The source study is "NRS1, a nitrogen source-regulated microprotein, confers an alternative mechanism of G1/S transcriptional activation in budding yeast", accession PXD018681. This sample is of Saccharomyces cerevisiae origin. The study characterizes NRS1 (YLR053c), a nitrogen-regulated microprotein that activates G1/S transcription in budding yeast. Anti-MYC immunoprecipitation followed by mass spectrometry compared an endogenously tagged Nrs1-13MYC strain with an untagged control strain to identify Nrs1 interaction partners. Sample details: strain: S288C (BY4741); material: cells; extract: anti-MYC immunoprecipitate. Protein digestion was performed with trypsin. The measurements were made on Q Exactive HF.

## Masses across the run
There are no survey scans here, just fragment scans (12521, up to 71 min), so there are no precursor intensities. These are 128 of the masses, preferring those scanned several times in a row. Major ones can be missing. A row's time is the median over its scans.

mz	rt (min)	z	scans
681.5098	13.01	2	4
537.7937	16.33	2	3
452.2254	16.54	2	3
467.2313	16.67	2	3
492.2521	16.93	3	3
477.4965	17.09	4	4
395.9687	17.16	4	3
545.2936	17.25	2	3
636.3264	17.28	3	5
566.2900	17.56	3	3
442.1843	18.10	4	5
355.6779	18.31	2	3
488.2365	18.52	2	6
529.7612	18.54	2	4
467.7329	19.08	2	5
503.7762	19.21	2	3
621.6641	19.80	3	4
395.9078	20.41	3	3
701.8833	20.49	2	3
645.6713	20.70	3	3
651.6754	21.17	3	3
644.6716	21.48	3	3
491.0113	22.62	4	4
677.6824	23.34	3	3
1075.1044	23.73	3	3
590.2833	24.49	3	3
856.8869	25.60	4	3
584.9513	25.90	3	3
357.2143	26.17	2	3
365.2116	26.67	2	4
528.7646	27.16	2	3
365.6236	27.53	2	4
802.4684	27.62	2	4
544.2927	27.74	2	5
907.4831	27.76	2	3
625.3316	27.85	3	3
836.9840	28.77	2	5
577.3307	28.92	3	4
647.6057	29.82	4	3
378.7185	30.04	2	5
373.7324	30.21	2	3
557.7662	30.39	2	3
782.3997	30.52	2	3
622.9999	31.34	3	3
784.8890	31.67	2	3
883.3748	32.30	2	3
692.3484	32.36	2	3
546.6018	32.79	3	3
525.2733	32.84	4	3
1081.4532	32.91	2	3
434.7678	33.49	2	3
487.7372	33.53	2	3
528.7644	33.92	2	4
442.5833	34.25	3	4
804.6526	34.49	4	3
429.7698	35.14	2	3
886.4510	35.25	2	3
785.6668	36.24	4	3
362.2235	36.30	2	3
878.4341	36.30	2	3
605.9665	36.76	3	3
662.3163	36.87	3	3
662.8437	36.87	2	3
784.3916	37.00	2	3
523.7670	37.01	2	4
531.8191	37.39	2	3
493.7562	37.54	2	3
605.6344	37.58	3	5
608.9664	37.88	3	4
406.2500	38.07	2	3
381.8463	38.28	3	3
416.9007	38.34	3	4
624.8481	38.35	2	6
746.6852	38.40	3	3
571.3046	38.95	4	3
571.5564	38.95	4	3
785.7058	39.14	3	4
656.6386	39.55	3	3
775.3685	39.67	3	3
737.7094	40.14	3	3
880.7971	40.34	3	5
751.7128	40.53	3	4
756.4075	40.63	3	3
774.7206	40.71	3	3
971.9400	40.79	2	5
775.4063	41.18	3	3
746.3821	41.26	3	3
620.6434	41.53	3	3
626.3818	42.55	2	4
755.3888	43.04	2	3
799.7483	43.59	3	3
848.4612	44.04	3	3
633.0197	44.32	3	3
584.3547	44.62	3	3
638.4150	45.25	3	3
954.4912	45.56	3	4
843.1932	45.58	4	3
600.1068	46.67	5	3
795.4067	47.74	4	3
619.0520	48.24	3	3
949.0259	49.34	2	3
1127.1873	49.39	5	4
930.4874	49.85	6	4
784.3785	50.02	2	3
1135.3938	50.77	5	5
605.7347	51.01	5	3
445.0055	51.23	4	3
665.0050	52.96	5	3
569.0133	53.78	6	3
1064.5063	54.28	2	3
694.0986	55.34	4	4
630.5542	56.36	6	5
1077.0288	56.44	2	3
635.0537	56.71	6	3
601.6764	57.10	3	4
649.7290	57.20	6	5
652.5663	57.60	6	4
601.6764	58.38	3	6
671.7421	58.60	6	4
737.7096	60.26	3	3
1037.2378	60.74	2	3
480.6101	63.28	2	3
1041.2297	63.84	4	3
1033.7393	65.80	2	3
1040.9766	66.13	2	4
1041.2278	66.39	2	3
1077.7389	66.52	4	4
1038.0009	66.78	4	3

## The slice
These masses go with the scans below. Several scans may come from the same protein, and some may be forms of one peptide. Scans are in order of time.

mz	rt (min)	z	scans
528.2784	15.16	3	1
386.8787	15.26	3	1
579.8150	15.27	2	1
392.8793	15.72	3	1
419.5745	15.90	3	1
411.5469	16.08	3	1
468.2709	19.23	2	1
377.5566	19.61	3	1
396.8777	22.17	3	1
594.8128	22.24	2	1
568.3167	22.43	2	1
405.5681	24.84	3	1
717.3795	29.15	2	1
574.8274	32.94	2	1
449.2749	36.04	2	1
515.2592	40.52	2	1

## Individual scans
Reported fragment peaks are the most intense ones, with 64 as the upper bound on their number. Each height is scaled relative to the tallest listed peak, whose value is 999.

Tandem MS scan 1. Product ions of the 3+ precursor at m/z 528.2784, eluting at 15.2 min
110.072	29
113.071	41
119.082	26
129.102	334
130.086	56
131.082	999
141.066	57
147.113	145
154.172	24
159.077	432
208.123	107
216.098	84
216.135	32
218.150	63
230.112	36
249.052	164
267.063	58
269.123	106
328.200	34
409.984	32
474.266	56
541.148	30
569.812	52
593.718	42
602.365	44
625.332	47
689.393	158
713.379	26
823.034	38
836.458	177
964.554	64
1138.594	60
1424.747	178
Ranked matches:
- SAGTQSSKFSKQQAK	0.99
From: Large ribosomal subunit protein eL24A (RPL24A, P04449)
Interpreted peaks: y1 = 147.113, y2 = 218.150, y4 = 474.266, y5 = 602.365, y6 = 689.393, y7 = 836.458, y8 = 964.554, y10 2+ = 569.812, y13 = 1424.747, b2 = 159.077, b3 = 216.098, y1-H2O = 129.102, y1-NH3 = 130.086, y3-H2O = 328.200, y11-NH3 2+ = 625.332, b2-H2O = 141.066, a2 = 131.082, int. SK = 216.135, int. TQ = 230.112

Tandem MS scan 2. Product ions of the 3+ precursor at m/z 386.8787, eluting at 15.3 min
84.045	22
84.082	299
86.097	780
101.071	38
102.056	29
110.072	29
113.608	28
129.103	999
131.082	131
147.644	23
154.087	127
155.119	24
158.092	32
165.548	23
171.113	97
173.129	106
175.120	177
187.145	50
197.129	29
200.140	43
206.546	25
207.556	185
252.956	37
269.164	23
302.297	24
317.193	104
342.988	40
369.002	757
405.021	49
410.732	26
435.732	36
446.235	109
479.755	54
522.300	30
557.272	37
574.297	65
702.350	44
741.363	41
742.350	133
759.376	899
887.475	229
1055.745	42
Ranked matches:
- LSAKGQQEAAR	0.99
From: Phosphoglycerate mutase 1 (GPM1, P00950)
Interpreted peaks: y1 = 175.120, y3 = 317.193, y4 = 446.235, y5 = 574.297, y6 = 702.350, y7 = 759.376, y8 = 887.475, y9 2+ = 479.755, y1-NH3 = 158.092, y5-NH3 = 557.272, y7-H2O = 741.363, y7-NH3 = 742.350, y8-NH3 2+ = 435.732, a2 = 173.129, int. AK = 200.140, imm. E-H2O = 84.045, imm. K-NH3 = 84.082, imm. L/I = 86.097, imm. Q = 101.071, imm. E = 102.056

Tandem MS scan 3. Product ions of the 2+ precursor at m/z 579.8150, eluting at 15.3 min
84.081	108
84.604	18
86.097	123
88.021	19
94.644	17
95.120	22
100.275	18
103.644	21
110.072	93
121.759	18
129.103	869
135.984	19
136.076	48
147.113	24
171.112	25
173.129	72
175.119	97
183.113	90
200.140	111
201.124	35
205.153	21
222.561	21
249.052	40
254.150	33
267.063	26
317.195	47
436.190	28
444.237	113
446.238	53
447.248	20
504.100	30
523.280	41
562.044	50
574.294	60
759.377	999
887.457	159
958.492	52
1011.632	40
Same neutral mass as scan 2, at another charge and at about the same time. Shared peaks include scan 2's y1, y3, y4, y5, y7 and y8.
Ranked matches:
- LSAKGQQEAAR	0.99
From: Phosphoglycerate mutase 1 (GPM1, P00950)
Interpreted peaks: y1 = 175.119, y3 = 317.195, y4 = 446.238, y5 = 574.294, y7 = 759.377, y8 = 887.457, y8 2+ = 444.237, y9 = 958.492, y10 2+ = 523.280, b2 = 201.124, b2-H2O = 183.113, b3-H2O = 254.150, a2 = 173.129, int. AK = 200.140, imm. K-NH3 = 84.081, imm. L/I = 86.097

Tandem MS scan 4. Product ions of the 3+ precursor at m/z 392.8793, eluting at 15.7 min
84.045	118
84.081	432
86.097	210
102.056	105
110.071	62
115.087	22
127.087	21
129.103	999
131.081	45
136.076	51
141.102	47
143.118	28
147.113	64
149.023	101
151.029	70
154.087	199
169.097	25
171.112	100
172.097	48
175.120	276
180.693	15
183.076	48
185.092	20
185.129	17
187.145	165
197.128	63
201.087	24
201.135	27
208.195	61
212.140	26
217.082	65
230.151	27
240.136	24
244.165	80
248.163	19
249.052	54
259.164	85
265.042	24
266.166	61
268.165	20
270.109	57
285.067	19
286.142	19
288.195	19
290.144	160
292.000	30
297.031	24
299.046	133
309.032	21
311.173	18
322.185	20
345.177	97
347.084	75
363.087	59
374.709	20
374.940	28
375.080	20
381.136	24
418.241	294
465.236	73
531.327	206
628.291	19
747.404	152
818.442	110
Ranked matches:
- TKEASELKDR	0.99
From: GrpE protein homolog, mitochondrial (MGE1, P38523)
Interpreted peaks: y1 = 175.120, y2 = 290.144, y3 = 418.241, y4 = 531.327, y4 2+ = 266.166, y6 = 747.404, y7 = 818.442, b2 = 230.151, y8-H2O 2+ = 465.236, b2-H2O = 212.140, b6-H2O = 628.291, imm. E-H2O = 84.045, imm. K-NH3 = 84.081, imm. L/I = 86.097, imm. E = 102.056

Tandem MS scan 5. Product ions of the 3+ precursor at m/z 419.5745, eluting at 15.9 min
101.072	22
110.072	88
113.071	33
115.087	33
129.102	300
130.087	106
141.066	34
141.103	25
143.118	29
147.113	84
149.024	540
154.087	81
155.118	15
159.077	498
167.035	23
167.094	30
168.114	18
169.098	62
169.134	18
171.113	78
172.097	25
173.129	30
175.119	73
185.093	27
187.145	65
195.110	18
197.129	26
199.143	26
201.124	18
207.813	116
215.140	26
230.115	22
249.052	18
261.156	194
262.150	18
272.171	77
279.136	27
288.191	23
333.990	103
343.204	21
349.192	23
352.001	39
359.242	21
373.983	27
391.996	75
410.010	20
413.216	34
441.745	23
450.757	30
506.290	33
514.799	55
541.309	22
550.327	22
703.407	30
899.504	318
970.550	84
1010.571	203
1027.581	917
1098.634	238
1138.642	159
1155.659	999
Ranked matches:
- TGAPARSERLAK	0.90
From: Enolase 2 (ENO2, P00925) (or a close relative)
Interpreted peaks: y1 = 147.113, y6 = 703.407, y9 = 1027.581, y10 = 1098.634, y11 = 1155.659, b2 = 159.077, b3 = 230.115, y1-H2O = 129.102, y1-NH3 = 130.087, y2-NH3 = 201.124, y6-H2O 2+ = 343.204, y9-NH3 = 1010.571, y10-NH3 2+ = 541.309, y11-NH3 = 1138.642, b2-H2O = 141.066, int. AP-CO = 141.103, int. AP = 169.098

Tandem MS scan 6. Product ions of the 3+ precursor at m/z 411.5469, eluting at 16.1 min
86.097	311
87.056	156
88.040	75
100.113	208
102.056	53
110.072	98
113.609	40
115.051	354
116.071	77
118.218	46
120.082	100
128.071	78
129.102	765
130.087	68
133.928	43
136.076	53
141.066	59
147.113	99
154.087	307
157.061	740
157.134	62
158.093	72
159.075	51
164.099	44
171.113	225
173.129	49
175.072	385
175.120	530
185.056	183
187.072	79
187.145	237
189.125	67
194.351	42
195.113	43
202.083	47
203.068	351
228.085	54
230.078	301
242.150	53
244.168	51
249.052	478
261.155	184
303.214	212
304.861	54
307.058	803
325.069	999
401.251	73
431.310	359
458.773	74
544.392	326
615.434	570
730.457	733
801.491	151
Ranked matches:
- SDDNADALKKR	0.99
From: Adenylate kinase (ADK1, P07170)
Interpreted peaks: y1 = 175.120, y2 = 303.214, y3 = 431.310, y4 = 544.392, y5 = 615.434, y6 = 730.457, y7 = 801.491, y7 2+ = 401.251, b2 = 203.068, y1-NH3 = 158.093, b2-H2O = 185.056, a2 = 175.072, imm. L/I = 86.097, imm. N = 87.056, imm. D = 88.040

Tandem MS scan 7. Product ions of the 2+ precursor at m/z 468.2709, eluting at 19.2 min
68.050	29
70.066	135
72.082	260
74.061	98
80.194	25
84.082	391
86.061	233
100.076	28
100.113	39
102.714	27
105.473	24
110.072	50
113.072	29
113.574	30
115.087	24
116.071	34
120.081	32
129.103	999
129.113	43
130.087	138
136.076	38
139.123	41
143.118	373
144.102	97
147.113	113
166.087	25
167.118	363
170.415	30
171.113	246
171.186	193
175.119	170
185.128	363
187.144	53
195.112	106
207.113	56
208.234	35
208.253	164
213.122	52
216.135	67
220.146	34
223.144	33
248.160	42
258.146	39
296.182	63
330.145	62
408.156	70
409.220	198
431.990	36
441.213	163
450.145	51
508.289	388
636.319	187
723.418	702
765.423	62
Ranked matches:
- (+42.01)-AVSKVYAR	0.80
From: Enolase 2 (ENO2, P00925) (or a close relative), if the peptide is right
Interpreted peaks: y1 = 175.119, y3 = 409.220, y4 = 508.289, y6 = 723.418, b2 = 213.122, b2-H2O = 195.112, a1 = 86.061, a2 = 185.128, imm. V = 72.082, imm. K-NH3 = 84.082, imm. R = 129.113, imm. Y = 136.076

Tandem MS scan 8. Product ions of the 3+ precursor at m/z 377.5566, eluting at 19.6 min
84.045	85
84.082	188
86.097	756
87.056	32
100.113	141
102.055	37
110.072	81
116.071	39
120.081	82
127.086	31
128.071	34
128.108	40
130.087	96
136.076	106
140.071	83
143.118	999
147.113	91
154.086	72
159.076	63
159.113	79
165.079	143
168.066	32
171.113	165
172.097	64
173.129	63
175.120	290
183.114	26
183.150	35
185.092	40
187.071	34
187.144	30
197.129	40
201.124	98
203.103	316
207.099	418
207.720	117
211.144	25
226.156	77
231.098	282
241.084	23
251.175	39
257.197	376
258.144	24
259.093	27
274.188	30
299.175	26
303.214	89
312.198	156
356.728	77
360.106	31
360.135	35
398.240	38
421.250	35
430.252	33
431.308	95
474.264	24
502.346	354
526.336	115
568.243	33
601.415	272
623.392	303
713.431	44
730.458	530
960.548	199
Ranked matches:
- GITEEVAKKR	0.99
From: Large ribosomal subunit protein eL24A (RPL24A, P04449) (or a close relative)
Interpreted peaks: y1 = 175.120, y2 = 303.214, y3 = 431.308, y4 = 502.346, y5 = 601.415, y6 = 730.458, y7 2+ = 430.252, y8 = 960.548, b2 = 171.113, y6-NH3 = 713.431, y6-H2O 2+ = 356.728, y7-H2O 2+ = 421.250, a2 = 143.118, int. TE-CO = 203.103, int. TE = 231.098, int. EE-H2O = 241.084, int. KK = 257.197, int. EE = 259.093, imm. E-H2O = 84.045, imm. K-NH3 = 84.082, imm. L/I = 86.097, imm. E = 102.055

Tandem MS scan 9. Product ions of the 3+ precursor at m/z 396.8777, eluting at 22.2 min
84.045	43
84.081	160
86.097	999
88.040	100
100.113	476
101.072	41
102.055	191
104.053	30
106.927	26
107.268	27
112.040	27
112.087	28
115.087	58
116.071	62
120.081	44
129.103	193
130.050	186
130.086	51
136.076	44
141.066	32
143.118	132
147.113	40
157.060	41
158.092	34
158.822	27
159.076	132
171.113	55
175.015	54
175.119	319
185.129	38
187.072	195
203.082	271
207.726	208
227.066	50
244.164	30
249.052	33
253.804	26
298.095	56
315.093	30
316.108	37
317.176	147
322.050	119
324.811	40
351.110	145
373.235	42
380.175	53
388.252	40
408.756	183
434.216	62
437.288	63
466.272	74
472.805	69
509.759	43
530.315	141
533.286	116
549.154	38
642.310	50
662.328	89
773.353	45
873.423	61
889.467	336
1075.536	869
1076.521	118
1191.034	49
Ranked matches:
- IGEAREVMQR	0.99
From: ADP-ribosylation factor 1 (ARF1, P11076) (or a close relative)
Interpreted peaks: y1 = 175.119, y3 = 434.216, y4 = 533.286, y5 = 662.328, y7 = 889.467, y8 2+ = 509.759, y9 = 1075.536, b2 = 171.113, y1-NH3 = 158.092, a2 = 143.118, int. GE-CO = 159.076, int. GE = 187.072, imm. E-H2O = 84.045, imm. L/I = 86.097, imm. Q = 101.072, imm. E = 102.055, imm. M = 104.053, imm. R-NH3 = 112.087

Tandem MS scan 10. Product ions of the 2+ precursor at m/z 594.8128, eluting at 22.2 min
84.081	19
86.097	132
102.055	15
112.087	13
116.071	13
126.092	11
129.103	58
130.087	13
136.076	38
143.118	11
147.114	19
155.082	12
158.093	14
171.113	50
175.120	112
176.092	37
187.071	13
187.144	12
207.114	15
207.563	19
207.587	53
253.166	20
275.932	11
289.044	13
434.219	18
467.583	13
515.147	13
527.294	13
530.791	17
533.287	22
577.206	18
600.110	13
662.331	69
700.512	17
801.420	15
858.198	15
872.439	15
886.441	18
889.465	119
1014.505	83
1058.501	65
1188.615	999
The same neutral mass as scan 9, in a different charge state and at about the same time. The peaks in common include that scan's b2, y1, y3, y4, y5 and y7.
Ranked matches:
- IGEAREVMQR	0.99
From: ADP-ribosylation factor 1 (ARF1, P11076) (or a close relative)
Interpreted peaks: y1 = 175.120, y3 = 434.219, y4 = 533.287, y5 = 662.331, y7 = 889.465, b2 = 171.113, b5 = 527.294, b8 = 886.441, b9 = 1014.505, y1-NH3 = 158.093, y7-NH3 = 872.439, y9-NH3 = 1058.501, a2 = 143.118, parent = 1188.615, imm. L/I = 86.097, imm. E = 102.055, imm. R-NH3 = 112.087

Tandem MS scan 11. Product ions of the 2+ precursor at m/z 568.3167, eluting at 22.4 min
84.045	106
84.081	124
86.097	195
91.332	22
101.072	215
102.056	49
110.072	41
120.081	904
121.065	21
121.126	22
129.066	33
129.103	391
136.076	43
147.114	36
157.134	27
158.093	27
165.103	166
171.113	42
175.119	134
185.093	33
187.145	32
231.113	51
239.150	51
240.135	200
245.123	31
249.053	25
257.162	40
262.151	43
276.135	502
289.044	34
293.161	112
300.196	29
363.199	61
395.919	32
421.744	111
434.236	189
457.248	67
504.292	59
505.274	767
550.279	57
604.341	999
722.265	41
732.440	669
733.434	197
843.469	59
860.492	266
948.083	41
Ranked matches:
- GAFQKVAATSR	0.99
From: Large ribosomal subunit protein eL24A (RPL24A, P04449) (or a close relative)
Interpreted peaks: y1 = 175.119, y2 = 262.151, y3 = 363.199, y4 = 434.236, y5 = 505.274, y6 = 604.341, y7 = 732.440, y8 = 860.492, y9 2+ = 504.292, b2 = 129.066, b3 = 276.135, y1-NH3 = 158.093, y2-NH3 = 245.123, y8-NH3 = 843.469, y8-H2O 2+ = 421.744, a2 = 101.072, int. VA = 171.113, int. QK = 257.162, imm. Q-NH3 = 84.045, imm. K-NH3 = 84.081, imm. F = 120.081

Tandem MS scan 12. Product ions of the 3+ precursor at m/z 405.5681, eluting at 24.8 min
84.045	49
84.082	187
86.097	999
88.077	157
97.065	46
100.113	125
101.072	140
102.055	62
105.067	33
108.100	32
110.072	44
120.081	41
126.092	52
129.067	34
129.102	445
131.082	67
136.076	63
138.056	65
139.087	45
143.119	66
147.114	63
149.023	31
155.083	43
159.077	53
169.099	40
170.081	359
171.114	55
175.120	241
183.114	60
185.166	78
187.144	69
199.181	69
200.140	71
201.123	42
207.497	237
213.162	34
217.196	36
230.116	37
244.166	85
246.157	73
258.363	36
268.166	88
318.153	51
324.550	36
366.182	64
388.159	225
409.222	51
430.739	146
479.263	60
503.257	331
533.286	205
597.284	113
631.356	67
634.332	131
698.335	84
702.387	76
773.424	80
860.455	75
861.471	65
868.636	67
Ranked matches:
- AGIISAAKAGEAR	0.99
From: Elongation factor 2 (EFT1, P32324)
Interpreted peaks: y1 = 175.120, y2 = 246.157, y5 = 503.257, y6 = 631.356, y7 = 702.387, y8 = 773.424, y9 = 860.455, y9 2+ = 430.739, b2 = 129.067, a2 = 101.072, int. SAA = 230.116, imm. E-H2O = 84.045, imm. K-NH3 = 84.082, imm. L/I = 86.097, imm. E = 102.055

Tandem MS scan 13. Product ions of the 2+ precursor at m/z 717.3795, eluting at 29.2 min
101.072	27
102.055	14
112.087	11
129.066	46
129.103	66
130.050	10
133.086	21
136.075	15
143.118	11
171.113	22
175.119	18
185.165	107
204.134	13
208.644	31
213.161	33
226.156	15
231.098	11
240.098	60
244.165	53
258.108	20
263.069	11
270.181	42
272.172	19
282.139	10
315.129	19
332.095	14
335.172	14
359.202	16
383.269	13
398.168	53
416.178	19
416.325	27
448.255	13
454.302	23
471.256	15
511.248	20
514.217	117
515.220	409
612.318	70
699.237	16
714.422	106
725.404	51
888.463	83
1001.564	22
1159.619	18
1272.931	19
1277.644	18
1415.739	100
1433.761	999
Ranked matches:
- (+42.01)-SQGTLYINRSPR	0.99
From: Elongation factor 1-gamma 2 (TEF4, P36008)
Interpreted peaks: y1 = 175.119, y2 = 272.172, y3 = 359.202, b1 = 130.050, b2 = 258.108, b3 = 315.129, b4 = 416.178, y5-NH3 = 612.318, y6-NH3 = 725.404, y7-NH3 = 888.463, y8-NH3 = 1001.564, y10-NH3 = 1159.619, b2-H2O = 240.098, b4-H2O = 398.168, b5-H2O = 511.248, a1 = 102.055, imm. Q = 101.072, imm. R-NH3 = 112.087, imm. Y = 136.075

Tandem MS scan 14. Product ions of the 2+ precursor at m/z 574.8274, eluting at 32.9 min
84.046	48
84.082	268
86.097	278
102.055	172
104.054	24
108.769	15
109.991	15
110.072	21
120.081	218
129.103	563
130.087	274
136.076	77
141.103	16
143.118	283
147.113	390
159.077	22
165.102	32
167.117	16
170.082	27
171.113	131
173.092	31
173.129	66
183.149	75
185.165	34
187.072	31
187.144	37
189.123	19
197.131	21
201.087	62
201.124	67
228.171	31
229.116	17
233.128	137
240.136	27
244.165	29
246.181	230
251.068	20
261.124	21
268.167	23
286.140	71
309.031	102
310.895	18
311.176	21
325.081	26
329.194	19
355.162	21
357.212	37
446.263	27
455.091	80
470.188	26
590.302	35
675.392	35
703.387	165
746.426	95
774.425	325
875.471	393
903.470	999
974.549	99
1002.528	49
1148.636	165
Ranked matches:
- AGRGFTLAEVK	0.99
From: Large ribosomal subunit protein eL13A (RPL13A, Q12690) (or a close relative)
Interpreted peaks: y1 = 147.113, y2 = 246.181, y4 = 446.263, b6 = 590.302, b7 = 703.387, b8 = 774.425, b9 = 903.470, b10 = 1002.528, y1-H2O = 129.103, y1-NH3 = 130.087, y2-H2O = 228.171, y3-H2O = 357.212, a7 = 675.392, a8 = 746.426, a9 = 875.471, parent = 1148.636, int. AE-CO = 173.092, int. AE = 201.087, int. EV-CO = 201.124, int. EV = 229.116, imm. E-H2O = 84.046, imm. K-NH3 = 84.082, imm. L/I = 86.097, imm. E = 102.055, imm. F = 120.081

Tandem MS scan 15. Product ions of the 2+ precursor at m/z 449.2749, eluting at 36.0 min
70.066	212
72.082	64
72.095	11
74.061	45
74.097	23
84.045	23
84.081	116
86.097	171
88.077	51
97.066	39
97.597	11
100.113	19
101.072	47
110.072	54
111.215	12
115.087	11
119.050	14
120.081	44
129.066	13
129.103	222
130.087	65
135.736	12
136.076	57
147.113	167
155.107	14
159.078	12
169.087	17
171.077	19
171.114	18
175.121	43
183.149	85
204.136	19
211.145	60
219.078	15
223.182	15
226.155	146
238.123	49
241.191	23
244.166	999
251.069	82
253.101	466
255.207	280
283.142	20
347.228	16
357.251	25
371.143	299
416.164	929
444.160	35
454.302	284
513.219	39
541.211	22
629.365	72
Ranked matches: no peptide assigned

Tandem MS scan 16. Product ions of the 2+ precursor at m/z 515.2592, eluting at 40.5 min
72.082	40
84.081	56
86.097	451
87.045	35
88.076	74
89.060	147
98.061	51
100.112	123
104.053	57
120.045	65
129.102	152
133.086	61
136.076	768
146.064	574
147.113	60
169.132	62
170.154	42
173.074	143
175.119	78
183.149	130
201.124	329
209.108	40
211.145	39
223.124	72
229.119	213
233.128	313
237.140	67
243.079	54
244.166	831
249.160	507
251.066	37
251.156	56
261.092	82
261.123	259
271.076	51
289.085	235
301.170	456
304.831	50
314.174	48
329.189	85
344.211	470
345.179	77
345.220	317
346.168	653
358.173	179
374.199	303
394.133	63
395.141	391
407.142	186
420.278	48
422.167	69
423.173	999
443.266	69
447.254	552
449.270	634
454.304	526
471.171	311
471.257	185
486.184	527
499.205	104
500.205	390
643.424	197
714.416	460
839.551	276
Ranked matches: none found

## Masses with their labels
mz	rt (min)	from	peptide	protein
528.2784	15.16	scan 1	SAGTQSSKFSKQQAK	RPL24A
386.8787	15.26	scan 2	LSAKGQQEAAR	GPM1
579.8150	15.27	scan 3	LSAKGQQEAAR	GPM1
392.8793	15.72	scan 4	TKEASELKDR	MGE1
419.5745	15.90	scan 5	TGAPARSERLAK	ENO2 (or a close relative)
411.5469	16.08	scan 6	SDDNADALKKR	ADK1
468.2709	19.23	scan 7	(+42.01)-AVSKVYAR (uncertain)	ENO2 (or a close relative), if the peptide is right
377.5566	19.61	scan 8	GITEEVAKKR	RPL24A (or a close relative)
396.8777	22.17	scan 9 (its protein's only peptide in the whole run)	IGEAREVMQR	ARF1 (or a close relative) (rests on one peptide)
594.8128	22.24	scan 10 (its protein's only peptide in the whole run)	IGEAREVMQR	ARF1 (or a close relative) (rests on one peptide)
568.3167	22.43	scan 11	GAFQKVAATSR	RPL24A (or a close relative)
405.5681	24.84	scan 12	AGIISAAKAGEAR	EFT1
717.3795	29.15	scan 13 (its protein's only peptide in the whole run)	(+42.01)-SQGTLYINRSPR	TEF4 (rests on one peptide)
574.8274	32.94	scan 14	AGRGFTLAEVK	RPL13A (or a close relative)
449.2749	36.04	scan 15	no label	-
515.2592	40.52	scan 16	no label	-

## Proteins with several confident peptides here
- Scans 1, 8 and 11: 3 peptides of Large ribosomal subunit protein eL24A (RPL24A, P04449). These scans cover residues 62-71 and 130-155 of its 155 residues. 2 of the peptides could also come from a close relative.